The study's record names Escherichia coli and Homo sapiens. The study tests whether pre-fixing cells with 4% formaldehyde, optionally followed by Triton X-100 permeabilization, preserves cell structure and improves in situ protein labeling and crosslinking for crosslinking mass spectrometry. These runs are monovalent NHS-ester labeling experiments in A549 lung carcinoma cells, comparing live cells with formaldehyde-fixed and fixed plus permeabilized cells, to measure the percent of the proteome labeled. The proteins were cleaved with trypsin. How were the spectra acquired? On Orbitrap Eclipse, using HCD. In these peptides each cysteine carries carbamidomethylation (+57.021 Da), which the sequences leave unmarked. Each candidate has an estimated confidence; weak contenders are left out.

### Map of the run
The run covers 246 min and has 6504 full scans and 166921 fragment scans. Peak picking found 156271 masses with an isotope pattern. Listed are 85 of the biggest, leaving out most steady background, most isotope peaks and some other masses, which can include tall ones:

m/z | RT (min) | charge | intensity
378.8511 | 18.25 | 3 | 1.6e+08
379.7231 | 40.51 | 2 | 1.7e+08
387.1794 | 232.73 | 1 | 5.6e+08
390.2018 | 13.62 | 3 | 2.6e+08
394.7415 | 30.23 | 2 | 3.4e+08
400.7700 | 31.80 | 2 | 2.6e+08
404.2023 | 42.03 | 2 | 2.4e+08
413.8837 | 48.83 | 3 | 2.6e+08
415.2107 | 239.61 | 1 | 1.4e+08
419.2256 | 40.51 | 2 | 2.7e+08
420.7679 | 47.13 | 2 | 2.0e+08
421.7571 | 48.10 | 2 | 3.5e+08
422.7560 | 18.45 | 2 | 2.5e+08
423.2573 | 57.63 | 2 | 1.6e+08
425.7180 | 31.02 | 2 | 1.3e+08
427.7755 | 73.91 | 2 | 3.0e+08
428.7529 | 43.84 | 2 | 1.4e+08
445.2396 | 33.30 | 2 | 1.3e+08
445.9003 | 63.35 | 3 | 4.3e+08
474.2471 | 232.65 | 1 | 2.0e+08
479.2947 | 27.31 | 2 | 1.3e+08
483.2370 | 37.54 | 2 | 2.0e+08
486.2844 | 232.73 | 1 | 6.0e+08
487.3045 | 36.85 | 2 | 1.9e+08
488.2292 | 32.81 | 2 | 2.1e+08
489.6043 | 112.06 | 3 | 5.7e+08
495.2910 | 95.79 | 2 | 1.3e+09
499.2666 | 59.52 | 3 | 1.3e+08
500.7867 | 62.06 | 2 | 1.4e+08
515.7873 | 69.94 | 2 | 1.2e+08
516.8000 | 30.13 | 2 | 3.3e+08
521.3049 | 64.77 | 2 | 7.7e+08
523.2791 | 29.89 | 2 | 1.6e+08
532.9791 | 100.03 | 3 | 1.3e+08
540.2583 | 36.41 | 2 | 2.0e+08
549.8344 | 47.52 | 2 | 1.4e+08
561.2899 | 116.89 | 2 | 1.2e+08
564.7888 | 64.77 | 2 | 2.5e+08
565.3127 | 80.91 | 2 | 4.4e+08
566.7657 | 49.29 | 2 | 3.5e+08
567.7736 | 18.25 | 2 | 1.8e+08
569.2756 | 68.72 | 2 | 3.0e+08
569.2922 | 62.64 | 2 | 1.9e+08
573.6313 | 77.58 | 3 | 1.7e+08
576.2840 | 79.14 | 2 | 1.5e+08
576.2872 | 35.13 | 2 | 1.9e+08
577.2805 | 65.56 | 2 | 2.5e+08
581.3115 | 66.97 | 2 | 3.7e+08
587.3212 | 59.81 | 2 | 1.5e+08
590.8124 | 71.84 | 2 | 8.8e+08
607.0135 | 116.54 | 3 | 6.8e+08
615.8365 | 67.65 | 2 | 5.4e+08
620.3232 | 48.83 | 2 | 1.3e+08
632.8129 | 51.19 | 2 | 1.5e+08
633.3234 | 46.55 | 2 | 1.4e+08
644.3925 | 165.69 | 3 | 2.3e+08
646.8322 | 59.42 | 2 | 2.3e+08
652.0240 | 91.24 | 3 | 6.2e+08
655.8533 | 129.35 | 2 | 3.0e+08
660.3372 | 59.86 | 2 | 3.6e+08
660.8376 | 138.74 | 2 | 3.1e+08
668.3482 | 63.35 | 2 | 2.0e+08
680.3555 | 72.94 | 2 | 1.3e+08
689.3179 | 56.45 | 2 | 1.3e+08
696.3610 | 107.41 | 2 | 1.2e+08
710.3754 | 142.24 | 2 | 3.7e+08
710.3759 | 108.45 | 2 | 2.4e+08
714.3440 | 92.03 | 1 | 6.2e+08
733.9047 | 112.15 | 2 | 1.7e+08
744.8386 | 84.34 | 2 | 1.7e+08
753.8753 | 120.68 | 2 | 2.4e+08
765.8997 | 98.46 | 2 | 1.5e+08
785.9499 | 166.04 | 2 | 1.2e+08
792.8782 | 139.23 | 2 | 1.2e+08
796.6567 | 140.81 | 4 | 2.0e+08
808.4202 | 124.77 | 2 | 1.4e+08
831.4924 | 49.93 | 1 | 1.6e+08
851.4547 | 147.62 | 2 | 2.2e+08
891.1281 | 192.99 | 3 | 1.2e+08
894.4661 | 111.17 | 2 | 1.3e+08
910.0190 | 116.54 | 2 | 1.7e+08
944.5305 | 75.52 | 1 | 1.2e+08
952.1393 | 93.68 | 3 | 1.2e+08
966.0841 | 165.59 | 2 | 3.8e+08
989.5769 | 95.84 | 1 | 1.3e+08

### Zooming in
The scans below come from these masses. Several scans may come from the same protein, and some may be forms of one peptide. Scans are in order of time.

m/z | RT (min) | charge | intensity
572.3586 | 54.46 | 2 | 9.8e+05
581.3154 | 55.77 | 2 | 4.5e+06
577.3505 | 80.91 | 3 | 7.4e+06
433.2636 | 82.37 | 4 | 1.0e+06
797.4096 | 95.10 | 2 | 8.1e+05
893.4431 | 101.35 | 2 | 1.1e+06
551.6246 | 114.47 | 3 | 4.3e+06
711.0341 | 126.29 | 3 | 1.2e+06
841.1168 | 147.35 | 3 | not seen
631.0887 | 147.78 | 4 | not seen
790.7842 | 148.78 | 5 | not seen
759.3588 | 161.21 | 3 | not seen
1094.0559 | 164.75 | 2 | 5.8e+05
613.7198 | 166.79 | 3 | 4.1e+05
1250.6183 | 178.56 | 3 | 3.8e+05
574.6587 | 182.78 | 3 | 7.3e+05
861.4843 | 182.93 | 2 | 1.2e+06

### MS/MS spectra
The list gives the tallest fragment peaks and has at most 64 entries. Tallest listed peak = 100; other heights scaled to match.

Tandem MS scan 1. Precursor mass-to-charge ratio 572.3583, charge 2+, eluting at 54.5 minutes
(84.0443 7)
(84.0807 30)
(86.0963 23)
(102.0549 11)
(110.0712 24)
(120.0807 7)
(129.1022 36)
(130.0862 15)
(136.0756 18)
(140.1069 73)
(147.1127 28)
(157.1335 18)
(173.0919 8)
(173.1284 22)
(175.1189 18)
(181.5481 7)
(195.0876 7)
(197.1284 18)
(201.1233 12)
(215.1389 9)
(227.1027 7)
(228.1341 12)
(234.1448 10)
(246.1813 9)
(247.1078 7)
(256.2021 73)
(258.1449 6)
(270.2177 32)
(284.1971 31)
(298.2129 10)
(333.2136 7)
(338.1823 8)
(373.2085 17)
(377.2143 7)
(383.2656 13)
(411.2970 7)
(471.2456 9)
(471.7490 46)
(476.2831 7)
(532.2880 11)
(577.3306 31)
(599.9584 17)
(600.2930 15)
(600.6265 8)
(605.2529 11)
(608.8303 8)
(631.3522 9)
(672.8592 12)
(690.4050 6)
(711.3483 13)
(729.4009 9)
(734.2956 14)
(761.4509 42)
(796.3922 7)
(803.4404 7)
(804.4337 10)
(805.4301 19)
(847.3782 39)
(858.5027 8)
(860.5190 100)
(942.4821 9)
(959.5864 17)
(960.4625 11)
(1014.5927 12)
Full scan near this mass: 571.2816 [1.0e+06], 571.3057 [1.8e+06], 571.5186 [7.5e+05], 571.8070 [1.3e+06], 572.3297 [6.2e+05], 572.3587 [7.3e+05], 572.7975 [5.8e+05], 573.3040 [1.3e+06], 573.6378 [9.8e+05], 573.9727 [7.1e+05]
Fragment matches:
* 860.5190 = y7
* 256.2021 = a2
* 761.4509 = y6
* 284.1971 = b2
* 577.3306 = y5
* 157.1335 = a1
* 175.1189 = y1
* 959.5864 = y8
* 383.2656 = b3
* 476.2831 = y4
* 377.2143 = y3
Best match: K(prop)VVK(prop)TVTTR, 0.90

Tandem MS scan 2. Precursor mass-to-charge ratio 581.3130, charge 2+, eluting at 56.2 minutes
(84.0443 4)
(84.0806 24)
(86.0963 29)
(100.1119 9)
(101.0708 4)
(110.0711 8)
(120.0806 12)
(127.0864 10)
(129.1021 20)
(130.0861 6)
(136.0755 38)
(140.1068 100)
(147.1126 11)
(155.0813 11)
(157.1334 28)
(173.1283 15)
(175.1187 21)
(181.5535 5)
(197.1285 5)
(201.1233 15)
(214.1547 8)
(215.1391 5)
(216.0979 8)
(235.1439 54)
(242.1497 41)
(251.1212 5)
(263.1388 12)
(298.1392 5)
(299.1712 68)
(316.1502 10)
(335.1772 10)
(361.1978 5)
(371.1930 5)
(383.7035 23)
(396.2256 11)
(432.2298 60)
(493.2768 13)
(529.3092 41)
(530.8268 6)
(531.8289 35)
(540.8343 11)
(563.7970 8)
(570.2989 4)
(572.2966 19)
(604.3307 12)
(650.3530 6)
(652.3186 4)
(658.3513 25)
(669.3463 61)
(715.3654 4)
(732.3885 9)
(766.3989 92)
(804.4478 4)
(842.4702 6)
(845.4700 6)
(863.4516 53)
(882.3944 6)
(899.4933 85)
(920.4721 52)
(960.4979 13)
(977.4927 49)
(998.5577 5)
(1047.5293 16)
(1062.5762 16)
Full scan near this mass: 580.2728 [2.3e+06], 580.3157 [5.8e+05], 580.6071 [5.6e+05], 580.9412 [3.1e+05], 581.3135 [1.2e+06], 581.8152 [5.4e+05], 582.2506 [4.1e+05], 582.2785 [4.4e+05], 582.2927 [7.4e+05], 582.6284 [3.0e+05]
Fragment matches:
* 766.3989 = y6
* 299.1712 = b3
* 669.3463 = y5
* 432.2298 = y7^2
* 863.4516 = y7
* 920.4721 = y8
* 977.4927 = y9
* 242.1497 = b2
* 157.1334 = a1
* 383.7035 = y6^2
* 175.1187 = y1
* 572.2966 = y4
* 493.2768 = b5
* 155.0813 = internal-GP
* 396.2256 = b4
* 335.1772 = y5^2
* 127.0864 = internal-GP-28
* 214.1547 = a2
* 361.1978 = y2
* 652.3186 = y5-17
Best match: K(prop)GGPPPPNWR, 0.75; alternatively (prop)-KGGPPPPNWR, 0.10

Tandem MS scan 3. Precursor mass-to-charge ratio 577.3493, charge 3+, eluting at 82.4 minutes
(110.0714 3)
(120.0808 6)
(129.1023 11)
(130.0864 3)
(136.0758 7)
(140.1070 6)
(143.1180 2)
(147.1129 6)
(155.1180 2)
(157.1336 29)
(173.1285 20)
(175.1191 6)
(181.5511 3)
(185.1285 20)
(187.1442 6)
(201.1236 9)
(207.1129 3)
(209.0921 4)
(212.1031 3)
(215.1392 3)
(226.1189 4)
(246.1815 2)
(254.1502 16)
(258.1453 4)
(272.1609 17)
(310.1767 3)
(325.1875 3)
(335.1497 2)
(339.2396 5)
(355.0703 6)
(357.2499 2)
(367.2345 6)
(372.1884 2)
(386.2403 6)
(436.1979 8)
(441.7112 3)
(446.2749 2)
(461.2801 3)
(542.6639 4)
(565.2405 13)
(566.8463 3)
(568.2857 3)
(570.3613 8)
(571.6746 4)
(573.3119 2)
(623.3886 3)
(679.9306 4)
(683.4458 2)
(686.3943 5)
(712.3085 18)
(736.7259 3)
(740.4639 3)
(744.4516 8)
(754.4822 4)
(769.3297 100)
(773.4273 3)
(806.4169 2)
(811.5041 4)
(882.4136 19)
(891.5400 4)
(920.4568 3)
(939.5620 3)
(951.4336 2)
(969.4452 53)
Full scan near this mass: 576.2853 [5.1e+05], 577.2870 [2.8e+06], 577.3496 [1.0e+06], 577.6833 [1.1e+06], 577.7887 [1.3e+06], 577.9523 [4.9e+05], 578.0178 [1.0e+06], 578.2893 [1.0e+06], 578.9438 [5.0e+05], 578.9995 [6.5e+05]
Fragment matches:
* 129.1023 = y1-18
* 744.4516 = y13^2
* 570.3613 = y5
* 147.1129 = y1
* 686.3943 = b12^2
* 679.9306 = y12^2
* 226.1189 = b2-17
* 571.6746 = precursor-17^3
* 891.5400 = y8
* 754.4822 = y7
* 130.0864 = y1-17
* 623.3886 = y11^2
* 110.0714 = immonium H
* 566.8463 = y10^2
* 683.4458 = y6
* 372.1884 = b3
* 446.2749 = y8^2
* 246.1815 = y2
Best match: NKELIGK(prop)HAIPNLVK, 0.40

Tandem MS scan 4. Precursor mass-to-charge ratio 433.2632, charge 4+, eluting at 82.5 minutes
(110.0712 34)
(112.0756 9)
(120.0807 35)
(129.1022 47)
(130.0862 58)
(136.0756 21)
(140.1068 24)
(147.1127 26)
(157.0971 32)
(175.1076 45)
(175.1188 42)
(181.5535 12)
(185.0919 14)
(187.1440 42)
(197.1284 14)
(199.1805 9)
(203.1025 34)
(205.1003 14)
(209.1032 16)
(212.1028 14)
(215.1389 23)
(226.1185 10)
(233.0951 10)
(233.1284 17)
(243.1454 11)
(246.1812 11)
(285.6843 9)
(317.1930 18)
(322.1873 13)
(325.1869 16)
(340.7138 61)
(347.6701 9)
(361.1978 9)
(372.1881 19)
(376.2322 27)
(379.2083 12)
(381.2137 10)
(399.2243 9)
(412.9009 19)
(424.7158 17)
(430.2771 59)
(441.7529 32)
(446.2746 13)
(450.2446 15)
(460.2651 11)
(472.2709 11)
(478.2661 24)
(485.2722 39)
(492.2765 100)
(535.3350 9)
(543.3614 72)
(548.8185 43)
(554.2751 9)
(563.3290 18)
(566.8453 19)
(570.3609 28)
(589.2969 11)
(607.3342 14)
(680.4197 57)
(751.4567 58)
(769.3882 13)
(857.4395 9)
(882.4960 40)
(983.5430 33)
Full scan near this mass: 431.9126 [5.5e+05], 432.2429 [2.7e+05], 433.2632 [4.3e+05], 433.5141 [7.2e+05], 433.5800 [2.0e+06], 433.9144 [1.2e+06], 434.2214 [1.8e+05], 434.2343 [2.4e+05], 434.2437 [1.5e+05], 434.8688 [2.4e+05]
Fragment matches:
* 130.0862 = y1-17
* 129.1022 = y1-18
* 485.2722 = b4
* 110.0712 = immonium H
* 570.3609 = y5
* 147.1127 = y1
* 566.8453 = y10^2
* 372.1881 = b3
* 446.2746 = y8^2
* 246.1812 = y2
* 243.1454 = b2
* 226.1185 = b2-17
* 285.6843 = y5^2
Best match: NKELIGK(prop)HAIPNLVK, 0.85

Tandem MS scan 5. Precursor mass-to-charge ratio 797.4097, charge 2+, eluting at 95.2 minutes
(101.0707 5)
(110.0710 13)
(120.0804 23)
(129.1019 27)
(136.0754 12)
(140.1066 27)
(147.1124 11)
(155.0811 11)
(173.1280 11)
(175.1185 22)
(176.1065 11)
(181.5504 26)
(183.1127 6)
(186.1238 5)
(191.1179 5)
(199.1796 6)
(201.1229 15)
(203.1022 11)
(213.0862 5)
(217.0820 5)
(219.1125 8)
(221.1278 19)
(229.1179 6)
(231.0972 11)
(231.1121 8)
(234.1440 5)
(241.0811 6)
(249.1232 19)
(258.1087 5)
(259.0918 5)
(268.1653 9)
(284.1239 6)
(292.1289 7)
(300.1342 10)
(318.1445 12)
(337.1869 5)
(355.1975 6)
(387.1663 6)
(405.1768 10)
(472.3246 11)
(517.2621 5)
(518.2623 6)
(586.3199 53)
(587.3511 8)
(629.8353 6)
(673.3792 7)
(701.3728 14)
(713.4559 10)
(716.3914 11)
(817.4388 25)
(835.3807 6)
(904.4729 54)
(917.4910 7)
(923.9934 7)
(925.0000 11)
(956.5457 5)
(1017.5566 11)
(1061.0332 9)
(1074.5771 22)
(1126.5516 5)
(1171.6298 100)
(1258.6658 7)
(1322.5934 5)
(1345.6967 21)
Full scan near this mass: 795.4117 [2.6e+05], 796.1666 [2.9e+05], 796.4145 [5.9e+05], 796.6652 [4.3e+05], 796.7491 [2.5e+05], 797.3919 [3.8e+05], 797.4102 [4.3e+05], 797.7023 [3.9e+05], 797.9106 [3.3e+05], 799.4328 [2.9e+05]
Fragment matches:
* 1171.6298 = y10
* 904.4729 = y7
* 586.3199 = y10^2
* 817.4388 = y6
* 120.0804 = immonium F
* 1074.5771 = y9
* 175.1185 = y1
* 1345.6967 = y12
* 221.1278 = a2
* 249.1232 = b2
* 201.1229 = internal-LS
* 318.1445 = b3-18
* 173.1280 = internal-LS-28
* 1017.5566 = y8
* 472.3246 = y3
* 155.0811 = internal-PG
* 203.1022 = internal-TE-28
* 231.0972 = internal-TE
* 716.3914 = y5
* 405.1768 = b4-18
* 268.1653 = internal-PGL
* 231.1121 = b2-18
* 587.3511 = y4
* 1258.6658 = y11
* 629.8353 = y11^2
* 229.1179 = internal-DL
* 355.1975 = internal-SPGL
* 183.1127 = internal-LS-18
* 213.0862 = internal-TE-18
Best match: FTSSPGLSTEDLK(prop)R, 0.90

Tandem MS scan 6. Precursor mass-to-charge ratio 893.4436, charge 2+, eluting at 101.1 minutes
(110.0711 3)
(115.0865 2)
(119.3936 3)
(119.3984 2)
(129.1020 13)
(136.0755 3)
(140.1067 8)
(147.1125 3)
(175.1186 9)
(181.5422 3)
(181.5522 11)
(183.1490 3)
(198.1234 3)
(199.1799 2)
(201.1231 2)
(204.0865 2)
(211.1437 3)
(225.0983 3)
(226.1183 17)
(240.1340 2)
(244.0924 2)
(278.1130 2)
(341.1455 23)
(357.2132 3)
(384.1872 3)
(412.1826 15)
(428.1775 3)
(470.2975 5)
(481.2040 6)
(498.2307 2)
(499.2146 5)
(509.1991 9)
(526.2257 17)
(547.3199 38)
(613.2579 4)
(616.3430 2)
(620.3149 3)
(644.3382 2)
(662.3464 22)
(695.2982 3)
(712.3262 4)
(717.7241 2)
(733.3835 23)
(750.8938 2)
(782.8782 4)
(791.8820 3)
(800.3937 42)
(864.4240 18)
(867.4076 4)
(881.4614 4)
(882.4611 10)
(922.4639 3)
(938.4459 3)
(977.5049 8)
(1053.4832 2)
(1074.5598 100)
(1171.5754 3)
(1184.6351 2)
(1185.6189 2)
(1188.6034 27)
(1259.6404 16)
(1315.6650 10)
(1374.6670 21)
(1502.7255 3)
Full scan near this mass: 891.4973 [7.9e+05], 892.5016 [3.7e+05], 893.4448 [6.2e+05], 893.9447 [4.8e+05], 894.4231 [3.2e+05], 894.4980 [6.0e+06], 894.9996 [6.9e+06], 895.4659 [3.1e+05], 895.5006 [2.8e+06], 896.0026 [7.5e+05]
Fragment matches:
* 1074.5598 = y10
* 800.3937 = y15^2
* 547.3199 = y5
* 1188.6034 = y11
* 733.3835 = y7
* 341.1455 = internal-PQD
* 662.3464 = y6
* 1374.6670 = y13
* 864.4240 = y8
* 526.2257 = internal-PQDAN
* 226.1183 = internal-PQ
* 1259.6404 = y12
* 412.1826 = internal-PQDA
* 175.1186 = y1
* 977.5049 = y9
* 712.3262 = b7
* 1502.7255 = y14
* 791.8820 = y15-17^2
* 183.1490 = internal-PL-28
* 1171.5754 = y11-17
* 695.2982 = b7-17
* 198.1234 = internal-PQ-28
* 922.4639 = b9
* 428.1775 = internal-SPQD
* 211.1437 = internal-PL
* 244.0924 = internal-QD
* 644.3382 = y6-18
Best match: VSPQDANPLMAN(deam)GTLTR, 0.99

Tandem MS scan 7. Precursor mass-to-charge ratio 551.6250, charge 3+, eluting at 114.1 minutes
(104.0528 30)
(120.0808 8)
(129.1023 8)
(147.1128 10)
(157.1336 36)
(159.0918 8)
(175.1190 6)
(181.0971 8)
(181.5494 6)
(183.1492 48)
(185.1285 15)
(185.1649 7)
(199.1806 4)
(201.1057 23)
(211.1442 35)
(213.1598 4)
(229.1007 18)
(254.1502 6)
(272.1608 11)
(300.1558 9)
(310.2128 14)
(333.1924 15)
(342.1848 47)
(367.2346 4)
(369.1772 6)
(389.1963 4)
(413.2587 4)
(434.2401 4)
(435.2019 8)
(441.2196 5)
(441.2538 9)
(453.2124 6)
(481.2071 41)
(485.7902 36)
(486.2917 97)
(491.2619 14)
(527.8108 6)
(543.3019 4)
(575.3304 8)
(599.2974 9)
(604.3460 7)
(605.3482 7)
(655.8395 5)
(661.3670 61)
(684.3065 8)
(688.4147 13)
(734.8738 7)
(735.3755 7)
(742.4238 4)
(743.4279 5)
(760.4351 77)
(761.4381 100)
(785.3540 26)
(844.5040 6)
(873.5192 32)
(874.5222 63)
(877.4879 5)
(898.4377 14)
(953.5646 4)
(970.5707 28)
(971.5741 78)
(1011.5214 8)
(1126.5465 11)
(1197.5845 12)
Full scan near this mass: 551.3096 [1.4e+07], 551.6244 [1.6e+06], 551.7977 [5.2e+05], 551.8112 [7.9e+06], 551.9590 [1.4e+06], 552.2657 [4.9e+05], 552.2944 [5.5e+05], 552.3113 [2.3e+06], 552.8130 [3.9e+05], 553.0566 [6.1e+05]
Fragment matches:
* 157.1336 = a2
* 785.3540 = y6
* 185.1285 = b2
* 898.4377 = y7
* 1197.5845 = y10
* 272.1608 = b3
* 1126.5465 = y9
* 599.2974 = y10^2
* 684.3065 = y5
* 1011.5214 = y8
* 735.3755 = y13^2+i
* 734.8738 = y13^2
* 254.1502 = b3-18
* 175.1190 = y1
* 655.8395 = y11^2
* 441.2196 = y3
Best match: ALSAIADLLTNEHER, 0.90
Probable co-eluting peptide: MPIVGLGTWK (2+, m/z 551.31): y1 147.1128, b2 229.1007, y2 333.1924, b3 342.1848, y3 434.2401, b4 441.2538, y4 491.2619, y5 604.3460, y6 661.3670, y7 760.4351, y8 873.5192, y9 970.5707

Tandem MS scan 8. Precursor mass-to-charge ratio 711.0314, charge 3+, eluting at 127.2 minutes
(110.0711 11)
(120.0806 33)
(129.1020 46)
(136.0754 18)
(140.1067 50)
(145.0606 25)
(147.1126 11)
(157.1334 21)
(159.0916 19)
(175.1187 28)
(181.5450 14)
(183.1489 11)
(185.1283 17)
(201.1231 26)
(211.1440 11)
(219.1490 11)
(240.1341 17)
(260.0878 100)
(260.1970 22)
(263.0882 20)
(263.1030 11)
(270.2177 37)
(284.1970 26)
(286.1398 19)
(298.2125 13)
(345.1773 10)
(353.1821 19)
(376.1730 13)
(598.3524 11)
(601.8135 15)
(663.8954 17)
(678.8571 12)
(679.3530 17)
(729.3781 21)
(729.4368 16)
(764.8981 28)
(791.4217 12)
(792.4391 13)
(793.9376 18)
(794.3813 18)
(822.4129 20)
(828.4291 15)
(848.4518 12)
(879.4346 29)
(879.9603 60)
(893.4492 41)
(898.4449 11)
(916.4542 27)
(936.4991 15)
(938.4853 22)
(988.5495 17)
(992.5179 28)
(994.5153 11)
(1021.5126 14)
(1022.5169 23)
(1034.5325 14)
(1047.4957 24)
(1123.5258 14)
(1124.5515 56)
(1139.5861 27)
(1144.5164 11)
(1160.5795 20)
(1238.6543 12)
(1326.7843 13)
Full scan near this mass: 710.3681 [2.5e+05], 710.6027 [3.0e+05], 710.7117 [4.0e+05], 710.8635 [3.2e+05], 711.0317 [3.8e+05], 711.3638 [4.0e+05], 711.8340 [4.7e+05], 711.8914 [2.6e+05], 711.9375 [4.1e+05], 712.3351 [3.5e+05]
Fragment matches:
* 260.0878 = b3
* 879.9603 = y16^2
* 145.0606 = b2
* 1022.5169 = y19^2
* 260.1970 = y2
* 286.1398 = internal-GDL
* 793.9376 = y14^2
* 663.8954 = y12^2
* 988.5495 = y9
* 729.4368 = y6
* 936.4991 = y17^2
* 1326.7843 = y12
* 598.3524 = internal-PLKGTT
Best match: SGDLGDMEPLKGTTPLMQKI, 0.90
Probable co-eluting peptide: AIVFVVDSAAFQR (2+, m/z 711.89): y1 175.1187, b2 185.1283, b3 284.1970, y6 679.3530, y7 794.3813, y8 893.4492, y9 992.5179, y10 1139.5861, y11 1238.6543

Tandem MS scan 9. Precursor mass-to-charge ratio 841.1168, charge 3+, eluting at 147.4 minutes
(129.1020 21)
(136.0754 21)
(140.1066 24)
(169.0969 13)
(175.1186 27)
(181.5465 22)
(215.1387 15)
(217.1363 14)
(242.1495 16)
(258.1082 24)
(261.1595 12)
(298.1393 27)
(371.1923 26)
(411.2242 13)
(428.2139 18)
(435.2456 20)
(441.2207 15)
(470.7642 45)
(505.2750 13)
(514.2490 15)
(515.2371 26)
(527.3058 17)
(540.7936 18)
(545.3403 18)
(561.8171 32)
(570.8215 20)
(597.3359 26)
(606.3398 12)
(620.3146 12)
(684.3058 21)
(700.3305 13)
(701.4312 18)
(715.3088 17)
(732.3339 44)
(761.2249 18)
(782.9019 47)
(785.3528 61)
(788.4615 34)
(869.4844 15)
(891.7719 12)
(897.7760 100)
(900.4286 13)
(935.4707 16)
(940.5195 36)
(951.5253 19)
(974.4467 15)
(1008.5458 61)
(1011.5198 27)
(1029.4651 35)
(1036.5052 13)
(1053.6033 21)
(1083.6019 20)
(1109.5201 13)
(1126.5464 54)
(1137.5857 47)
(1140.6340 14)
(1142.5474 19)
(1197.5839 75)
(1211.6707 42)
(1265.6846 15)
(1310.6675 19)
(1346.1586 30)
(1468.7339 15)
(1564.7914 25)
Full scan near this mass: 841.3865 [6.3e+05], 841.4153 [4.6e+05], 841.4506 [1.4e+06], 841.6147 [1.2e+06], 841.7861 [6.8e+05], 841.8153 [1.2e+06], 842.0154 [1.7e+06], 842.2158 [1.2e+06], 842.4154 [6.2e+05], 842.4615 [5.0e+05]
Against scan 7, the neutral mass is about 868.48 Da heavier. The peaks in common include that scan's y1, y3, y5, y6, y8, y9 and y10. Moved by the same mass: scan 7's b2 to 1053.6033 (b9 here), b3 to 1140.6340 (b10 here).
Fragment matches:
* 1197.5839 = y10
* 785.3528 = y6
* 1126.5464 = y9
* 782.9019 = y14-17^2
* 470.7642 = b8^2
* 1211.6707 = b11
* 940.5195 = b8
* 561.8171 = b10-18^2
* 175.1186 = y1
* 1011.5198 = y8
* 597.3359 = b11-18^2
* 371.1923 = internal-AIAD
* 1564.7914 = y14-17
* 258.1082 = internal-QE
* 684.3058 = y5
* 1053.6033 = b9
* 570.8215 = b10^2
* 435.2456 = b7^2
* 1310.6675 = y11
* 527.3058 = b9^2
* 869.4844 = b7
* 215.1387 = internal-LT
* 441.2207 = y3
* 1468.7339 = y13
* 1140.6340 = b10
* 1109.5201 = y9-17
* 606.3398 = b11^2
Best match: SALRQEK(prop)ALSAIADLLTNEHER, 0.85

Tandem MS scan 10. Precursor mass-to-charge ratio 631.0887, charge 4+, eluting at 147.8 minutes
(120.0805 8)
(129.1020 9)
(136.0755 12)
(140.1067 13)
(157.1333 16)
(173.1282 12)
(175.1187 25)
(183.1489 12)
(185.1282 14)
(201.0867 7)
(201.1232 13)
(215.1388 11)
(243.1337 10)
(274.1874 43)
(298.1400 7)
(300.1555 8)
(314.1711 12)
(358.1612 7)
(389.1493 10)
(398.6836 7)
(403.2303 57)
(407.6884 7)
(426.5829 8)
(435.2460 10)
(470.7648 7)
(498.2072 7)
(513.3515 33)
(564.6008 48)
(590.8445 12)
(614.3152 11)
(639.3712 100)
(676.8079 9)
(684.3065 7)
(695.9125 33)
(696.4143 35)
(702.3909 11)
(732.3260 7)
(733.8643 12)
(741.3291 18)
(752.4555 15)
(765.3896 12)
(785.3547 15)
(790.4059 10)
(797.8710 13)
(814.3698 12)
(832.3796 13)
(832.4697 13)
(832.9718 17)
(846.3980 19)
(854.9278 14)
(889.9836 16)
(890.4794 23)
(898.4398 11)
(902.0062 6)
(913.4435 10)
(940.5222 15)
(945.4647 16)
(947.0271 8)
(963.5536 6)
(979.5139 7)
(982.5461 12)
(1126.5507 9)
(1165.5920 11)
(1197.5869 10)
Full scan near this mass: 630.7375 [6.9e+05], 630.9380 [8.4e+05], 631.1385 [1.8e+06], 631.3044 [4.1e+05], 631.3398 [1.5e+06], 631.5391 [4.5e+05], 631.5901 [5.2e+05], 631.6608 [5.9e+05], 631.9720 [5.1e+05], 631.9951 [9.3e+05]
Fragment matches:
* 175.1187 = y1
* 785.3547 = y6
* 940.5222 = b8
* 898.4398 = y7
* 1197.5869 = y10
* 435.2460 = b7^2
* 1126.5507 = y9
* 470.7648 = b8^2
* 684.3065 = y5
Best match: SALRQEK(prop)ALSAIADLLTNEHER, 0.40

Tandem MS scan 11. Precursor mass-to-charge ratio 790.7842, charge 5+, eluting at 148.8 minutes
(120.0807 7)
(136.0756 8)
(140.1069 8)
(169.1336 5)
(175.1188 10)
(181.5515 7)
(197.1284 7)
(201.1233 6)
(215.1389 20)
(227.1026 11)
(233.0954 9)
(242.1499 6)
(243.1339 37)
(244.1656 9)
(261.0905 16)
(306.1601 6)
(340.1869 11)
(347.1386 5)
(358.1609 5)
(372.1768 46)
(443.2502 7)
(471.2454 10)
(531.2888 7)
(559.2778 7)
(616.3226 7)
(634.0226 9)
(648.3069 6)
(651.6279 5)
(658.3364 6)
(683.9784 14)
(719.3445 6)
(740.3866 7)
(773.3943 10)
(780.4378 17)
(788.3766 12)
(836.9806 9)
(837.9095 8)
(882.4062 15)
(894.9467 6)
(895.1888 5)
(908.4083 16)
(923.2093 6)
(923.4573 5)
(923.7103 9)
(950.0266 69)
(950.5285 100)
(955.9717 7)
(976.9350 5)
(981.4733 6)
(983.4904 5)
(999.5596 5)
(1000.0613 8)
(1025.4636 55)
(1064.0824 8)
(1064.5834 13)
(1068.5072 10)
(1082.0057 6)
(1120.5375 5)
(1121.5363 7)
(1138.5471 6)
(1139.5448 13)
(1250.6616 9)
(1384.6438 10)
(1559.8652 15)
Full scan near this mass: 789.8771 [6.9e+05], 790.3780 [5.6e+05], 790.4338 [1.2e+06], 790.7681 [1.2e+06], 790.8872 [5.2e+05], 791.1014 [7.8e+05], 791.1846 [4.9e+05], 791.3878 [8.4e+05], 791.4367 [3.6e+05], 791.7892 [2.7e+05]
Fragment matches:
* 1025.4636 = y16^2
* 908.4083 = y14^2
* 261.0905 = b2
* 683.9784 = y16^3
* 788.3766 = b14^2
* 175.1188 = y1
* 233.0954 = a2
* 837.9095 = b15^2
* 559.2778 = b10^2
* 616.3226 = y4
* 1138.5471 = y18^2
* 1082.0057 = y17^2
* 976.9350 = y15^2
* 651.6279 = y15^3
Best match: MEIVDHALHALTDEVIIPHSGWEREPNEDCK(prop)PR, 0.40

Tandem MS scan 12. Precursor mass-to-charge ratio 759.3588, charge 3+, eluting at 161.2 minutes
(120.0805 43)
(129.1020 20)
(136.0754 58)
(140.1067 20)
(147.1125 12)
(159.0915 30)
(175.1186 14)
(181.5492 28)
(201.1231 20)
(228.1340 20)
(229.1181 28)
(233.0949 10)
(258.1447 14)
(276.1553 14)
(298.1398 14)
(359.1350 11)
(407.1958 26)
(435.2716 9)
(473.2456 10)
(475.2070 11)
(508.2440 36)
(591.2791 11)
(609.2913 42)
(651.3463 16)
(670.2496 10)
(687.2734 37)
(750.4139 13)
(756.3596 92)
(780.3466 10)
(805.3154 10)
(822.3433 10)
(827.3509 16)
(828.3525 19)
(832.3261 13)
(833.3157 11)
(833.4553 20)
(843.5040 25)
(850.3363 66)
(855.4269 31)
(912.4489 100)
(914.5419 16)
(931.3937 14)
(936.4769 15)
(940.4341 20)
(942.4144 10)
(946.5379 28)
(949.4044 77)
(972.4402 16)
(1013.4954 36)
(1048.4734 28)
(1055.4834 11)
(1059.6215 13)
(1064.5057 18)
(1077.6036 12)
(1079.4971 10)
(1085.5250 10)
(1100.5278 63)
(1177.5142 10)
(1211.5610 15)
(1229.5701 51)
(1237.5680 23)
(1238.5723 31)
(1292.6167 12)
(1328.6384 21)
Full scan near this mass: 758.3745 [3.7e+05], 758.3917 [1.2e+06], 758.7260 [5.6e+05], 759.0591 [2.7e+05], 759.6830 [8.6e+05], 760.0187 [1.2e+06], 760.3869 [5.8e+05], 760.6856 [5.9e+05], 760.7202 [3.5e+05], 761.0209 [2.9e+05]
Fragment matches:
* 120.0805 = immonium F
* 1238.5723 = y11+i
* 1237.5680 = y11
* 940.4341 = b8
* 827.3509 = b7
* 651.3463 = y5
* 1211.5610 = b11
* 936.4769 = y8
* 175.1186 = y1
* 750.4139 = y6
* 435.2716 = y3
Best match: DHPVFCALVN(deam)GEGEVTDFLR, 0.90

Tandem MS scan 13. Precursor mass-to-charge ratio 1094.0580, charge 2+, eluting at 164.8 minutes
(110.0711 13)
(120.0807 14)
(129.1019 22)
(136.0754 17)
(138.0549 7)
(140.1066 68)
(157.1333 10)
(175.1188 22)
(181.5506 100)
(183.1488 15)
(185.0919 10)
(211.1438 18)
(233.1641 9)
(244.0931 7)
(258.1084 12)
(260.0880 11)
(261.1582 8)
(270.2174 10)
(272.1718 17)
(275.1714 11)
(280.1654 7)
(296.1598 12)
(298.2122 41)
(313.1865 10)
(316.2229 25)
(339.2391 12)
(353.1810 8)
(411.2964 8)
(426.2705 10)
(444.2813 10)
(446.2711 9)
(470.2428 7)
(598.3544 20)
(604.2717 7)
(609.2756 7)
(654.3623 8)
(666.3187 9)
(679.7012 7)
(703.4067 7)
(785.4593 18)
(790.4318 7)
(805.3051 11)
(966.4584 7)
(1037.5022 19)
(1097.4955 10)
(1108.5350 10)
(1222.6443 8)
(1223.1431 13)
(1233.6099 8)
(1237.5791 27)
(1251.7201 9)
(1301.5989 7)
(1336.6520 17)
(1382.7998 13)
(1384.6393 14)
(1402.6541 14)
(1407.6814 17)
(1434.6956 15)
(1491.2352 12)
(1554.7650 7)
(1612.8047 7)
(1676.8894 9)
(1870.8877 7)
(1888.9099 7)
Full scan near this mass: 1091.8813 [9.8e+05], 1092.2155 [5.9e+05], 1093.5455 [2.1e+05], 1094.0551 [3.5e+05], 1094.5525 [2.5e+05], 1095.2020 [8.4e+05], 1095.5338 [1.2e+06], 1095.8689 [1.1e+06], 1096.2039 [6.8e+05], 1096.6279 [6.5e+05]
Fragment matches:
* 298.2122 = y2-18
* 316.2229 = y2
* 785.4593 = y6
* 1384.6393 = b14-18
* 1402.6541 = b14
* 1382.7998 = y12
* 805.3051 = b8
* 260.0880 = b3
* 444.2813 = y3
* 426.2705 = y3-18
* 1301.5989 = b13
Best match: SGDLGDMEPLKGTTPLMQK(prop)I, 0.40

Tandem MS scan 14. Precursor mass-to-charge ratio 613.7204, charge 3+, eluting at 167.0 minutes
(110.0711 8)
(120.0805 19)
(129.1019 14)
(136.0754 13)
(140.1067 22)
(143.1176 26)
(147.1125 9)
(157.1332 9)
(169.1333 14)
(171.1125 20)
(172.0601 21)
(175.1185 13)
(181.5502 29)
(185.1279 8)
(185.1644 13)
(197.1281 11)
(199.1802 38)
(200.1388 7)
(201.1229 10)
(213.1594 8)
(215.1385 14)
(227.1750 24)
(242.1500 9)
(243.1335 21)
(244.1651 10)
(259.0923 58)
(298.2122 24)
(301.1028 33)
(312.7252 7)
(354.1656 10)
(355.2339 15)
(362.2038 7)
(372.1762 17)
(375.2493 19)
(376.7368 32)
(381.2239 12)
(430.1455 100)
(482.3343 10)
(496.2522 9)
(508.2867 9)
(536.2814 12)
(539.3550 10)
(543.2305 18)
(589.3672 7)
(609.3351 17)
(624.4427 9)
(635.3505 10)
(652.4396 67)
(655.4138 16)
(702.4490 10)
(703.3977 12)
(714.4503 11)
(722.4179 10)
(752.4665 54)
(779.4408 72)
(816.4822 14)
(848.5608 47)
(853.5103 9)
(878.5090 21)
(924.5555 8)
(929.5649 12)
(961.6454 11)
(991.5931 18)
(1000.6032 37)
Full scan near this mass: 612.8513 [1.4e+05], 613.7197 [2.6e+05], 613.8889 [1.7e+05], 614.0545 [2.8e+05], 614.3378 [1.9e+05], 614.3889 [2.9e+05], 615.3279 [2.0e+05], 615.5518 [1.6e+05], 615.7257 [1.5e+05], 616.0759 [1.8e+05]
Fragment matches:
* 779.4408 = y7
* 652.4396 = b5
* 848.5608 = b7
* 298.2122 = b2
* 878.5090 = y8
* 375.2493 = b6^2
* 991.5931 = y9
* 609.3351 = y5
* 355.2339 = internal-LK(prop)G
* 129.1019 = y1-18
* 381.2239 = y3
* 961.6454 = b8
* 244.1651 = y2
* 722.4179 = y6
* 482.3343 = b3
* 539.3550 = b4
* 147.1125 = y1
* 624.4427 = a5
* 496.2522 = y4
* 157.1332 = a1
* 110.0711 = immonium H
Best match: K(prop)LK(prop)GIPVLVGLLDHPK, 0.65; alternatively (prop)-KLK(prop)GIPVLVGLLDHPK, 0.25

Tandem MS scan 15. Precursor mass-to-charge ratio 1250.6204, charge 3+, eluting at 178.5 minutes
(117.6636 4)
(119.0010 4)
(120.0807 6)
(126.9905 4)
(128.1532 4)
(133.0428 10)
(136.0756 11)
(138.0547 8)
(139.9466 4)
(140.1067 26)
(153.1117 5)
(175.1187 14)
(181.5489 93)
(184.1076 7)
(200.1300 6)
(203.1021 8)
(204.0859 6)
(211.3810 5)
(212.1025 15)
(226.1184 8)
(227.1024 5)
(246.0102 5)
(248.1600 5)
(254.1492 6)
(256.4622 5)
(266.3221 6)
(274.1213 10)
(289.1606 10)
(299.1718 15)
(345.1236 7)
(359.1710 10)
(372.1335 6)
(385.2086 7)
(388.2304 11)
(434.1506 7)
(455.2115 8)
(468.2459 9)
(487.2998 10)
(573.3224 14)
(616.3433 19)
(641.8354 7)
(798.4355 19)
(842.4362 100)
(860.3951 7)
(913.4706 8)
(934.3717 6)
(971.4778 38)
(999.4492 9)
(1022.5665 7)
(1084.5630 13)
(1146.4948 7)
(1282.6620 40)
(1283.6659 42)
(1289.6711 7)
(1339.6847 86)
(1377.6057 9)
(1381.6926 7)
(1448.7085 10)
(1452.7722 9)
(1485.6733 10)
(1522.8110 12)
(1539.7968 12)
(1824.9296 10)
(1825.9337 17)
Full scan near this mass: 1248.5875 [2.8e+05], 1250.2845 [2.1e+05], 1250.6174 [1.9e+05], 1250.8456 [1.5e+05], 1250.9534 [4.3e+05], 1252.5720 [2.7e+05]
Fragment matches:
* 842.4362 = y7
* 1339.6847 = y12
* 1283.6659 = y11+i
* 1282.6620 = y11
* 971.4778 = y8
* 616.3433 = y5
* 1825.9337 = y17+i
* 212.1025 = internal-PN
* 299.1718 = internal-K(prop)N
* 175.1187 = y1
* 1084.5630 = y9
* 1539.7968 = y14
* 388.2304 = y3
* 359.1710 = internal-PNF
* 289.1606 = y2
* 274.1213 = internal-CL
* 487.2998 = y4
* 1824.9296 = y17
* 133.0428 = immonium C(cam)
* 1452.7722 = y13
* 455.2115 = internal-PEEV
* 203.1021 = b2
* 641.8354 = y11^2
* 434.1506 = internal-CLC
* 345.1236 = b3-18
* 184.1076 = internal-PN-28
* 372.1335 = internal-CPN
* 120.0807 = immonium F
* 227.1024 = internal-EP
Best match: TTCLCPNFVNTGFIK(prop)NPSTSLGPTLEPEEVVNR via the M+2 peak, 0.40

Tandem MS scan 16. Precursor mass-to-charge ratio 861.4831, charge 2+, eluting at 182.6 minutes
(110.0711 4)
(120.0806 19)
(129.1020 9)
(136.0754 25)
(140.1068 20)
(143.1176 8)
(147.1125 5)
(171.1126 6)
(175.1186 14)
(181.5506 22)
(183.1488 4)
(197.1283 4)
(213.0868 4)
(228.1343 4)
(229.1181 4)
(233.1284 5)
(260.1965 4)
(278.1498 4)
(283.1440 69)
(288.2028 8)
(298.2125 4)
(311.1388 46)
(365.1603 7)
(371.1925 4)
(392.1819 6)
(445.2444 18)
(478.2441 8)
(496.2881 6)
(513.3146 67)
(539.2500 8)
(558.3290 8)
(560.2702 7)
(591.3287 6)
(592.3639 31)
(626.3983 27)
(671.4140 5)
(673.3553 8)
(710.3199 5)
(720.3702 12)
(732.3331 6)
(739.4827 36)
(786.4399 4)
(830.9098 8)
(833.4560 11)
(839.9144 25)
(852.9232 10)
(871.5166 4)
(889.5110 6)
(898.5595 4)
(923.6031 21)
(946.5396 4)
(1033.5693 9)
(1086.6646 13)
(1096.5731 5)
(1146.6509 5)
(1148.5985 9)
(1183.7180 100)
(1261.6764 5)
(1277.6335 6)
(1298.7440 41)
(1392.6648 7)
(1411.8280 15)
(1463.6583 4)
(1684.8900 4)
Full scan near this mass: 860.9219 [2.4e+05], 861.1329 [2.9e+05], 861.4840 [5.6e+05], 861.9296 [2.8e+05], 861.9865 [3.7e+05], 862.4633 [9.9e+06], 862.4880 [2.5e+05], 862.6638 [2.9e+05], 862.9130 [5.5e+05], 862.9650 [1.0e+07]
Fragment matches:
* 1183.7180 = y9
* 283.1440 = a2
* 513.3146 = y4
* 311.1388 = b2
* 1298.7440 = y10
* 739.4827 = y6
* 592.3639 = y9^2
* 626.3983 = y5
* 136.0754 = immonium Y
* 923.6031 = y7
* 120.0806 = immonium F
* 445.2444 = internal-PYK(prop)
* 1411.8280 = y11
* 175.1186 = y1
* 1086.6646 = y8
* 558.3290 = internal-PYK(prop)L
* 539.2500 = b4
* 560.2702 = internal-DPYK(prop)
* 496.2881 = y4-17
* 392.1819 = internal-YID
* 671.4140 = internal-PYK(prop)LL
* 1096.5731 = b8
* 213.0868 = internal-DP
* 298.2125 = internal-K(prop)L
* 229.1181 = internal-ID
Best match: FYIDPYK(prop)LLPLQR, 0.90

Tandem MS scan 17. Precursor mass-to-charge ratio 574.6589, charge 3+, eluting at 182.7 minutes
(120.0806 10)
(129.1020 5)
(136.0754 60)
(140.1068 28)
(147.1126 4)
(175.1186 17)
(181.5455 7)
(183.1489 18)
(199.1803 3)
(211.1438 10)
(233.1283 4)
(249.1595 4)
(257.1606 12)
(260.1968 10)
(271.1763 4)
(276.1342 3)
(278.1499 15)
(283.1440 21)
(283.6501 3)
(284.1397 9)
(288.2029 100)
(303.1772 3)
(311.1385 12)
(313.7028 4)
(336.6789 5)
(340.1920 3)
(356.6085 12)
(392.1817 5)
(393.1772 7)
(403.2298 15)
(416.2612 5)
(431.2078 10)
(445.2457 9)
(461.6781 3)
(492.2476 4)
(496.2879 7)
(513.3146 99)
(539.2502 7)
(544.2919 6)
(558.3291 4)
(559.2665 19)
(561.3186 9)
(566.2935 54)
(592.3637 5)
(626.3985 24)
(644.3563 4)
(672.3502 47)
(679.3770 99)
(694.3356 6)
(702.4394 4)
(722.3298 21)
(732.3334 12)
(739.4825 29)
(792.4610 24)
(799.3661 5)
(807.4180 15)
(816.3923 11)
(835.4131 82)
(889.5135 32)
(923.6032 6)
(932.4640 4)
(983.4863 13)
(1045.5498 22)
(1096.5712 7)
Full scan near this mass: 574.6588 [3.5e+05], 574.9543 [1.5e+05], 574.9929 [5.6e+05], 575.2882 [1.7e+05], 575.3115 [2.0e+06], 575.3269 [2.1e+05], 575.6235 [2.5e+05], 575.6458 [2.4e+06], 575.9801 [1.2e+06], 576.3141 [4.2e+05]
Same neutral mass as scan 16, at another charge and at about the same time. Shared peaks include scan 16's b4, b8, y1, y4, y5, y6, y7 and y9^2.
Fragment matches:
* 513.3146 = y4
* 136.0754 = immonium Y
* 739.4825 = y6
* 626.3985 = y5
* 283.1440 = a2
* 175.1186 = y1
* 983.4863 = b7
* 311.1385 = b2
* 257.1606 = y4^2
* 120.0806 = immonium F
* 445.2457 = internal-PYK(prop)
* 539.2502 = b4
* 1096.5712 = b8
* 496.2879 = y4-17
* 923.6032 = y7
* 392.1817 = internal-YID
* 799.3661 = b6
* 592.3637 = y9^2
* 416.2612 = y3
* 492.2476 = b7^2
* 558.3291 = internal-PYK(prop)L
* 313.7028 = y5^2
* 303.1772 = y2
Best match: FYIDPYK(prop)LLPLQR, 0.90

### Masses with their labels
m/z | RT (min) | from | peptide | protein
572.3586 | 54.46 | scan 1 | K(prop)VVK(prop)TVTTR | CTNND1
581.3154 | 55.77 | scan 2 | K(prop)GGPPPPNWR (site uncertain) | CTNND1
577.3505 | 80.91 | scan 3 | NKELIGK(prop)HAIPNLVK (only a guess) | CTNND1, if the peptide is right
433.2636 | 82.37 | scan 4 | NKELIGK(prop)HAIPNLVK | CTNND1
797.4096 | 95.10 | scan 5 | FTSSPGLSTEDLK(prop)R | CASK
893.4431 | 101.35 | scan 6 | VSPQDANPLMAN(deam)GTLTR | CTNND1
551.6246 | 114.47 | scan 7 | ALSAIADLLTNEHER | CTNND1
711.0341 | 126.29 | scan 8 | SGDLGDMEPLKGTTPLMQKI | a variant or close relative of CTNND1
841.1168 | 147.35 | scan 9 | SALRQEK(prop)ALSAIADLLTNEHER | CTNND1
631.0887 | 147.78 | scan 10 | SALRQEK(prop)ALSAIADLLTNEHER (only a guess) | CTNND1, if the peptide is right
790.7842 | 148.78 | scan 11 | MEIVDHALHALTDEVIIPHSGWEREPNEDCK(prop)PR (only a guess) | CTNND1, if the peptide is right
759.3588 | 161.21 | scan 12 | DHPVFCALVN(deam)GEGEVTDFLR | SUPT6H
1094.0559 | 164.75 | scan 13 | SGDLGDMEPLKGTTPLMQK(prop)I (only a guess) | a variant or close relative of CTNND1, if the peptide is right
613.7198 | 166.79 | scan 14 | K(prop)LK(prop)GIPVLVGLLDHPK (site uncertain) | CTNND1
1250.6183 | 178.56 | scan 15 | TTCLCPNFVNTGFIK(prop)NPSTSLGPTLEPEEVVNR via the M+2 peak (only a guess) | HSD17B11, if the peptide is right
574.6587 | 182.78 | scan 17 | FYIDPYK(prop)LLPLQR | GAR1
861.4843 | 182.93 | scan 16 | FYIDPYK(prop)LLPLQR | GAR1

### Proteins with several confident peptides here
- Scans 1, 2, 4, 6, 7, 8, 9 and 14: 8 peptides of Catenin delta-1 (CTNND1, O60716) or of its close relatives. Scans 3, 10, 11 and 13 may belong here too.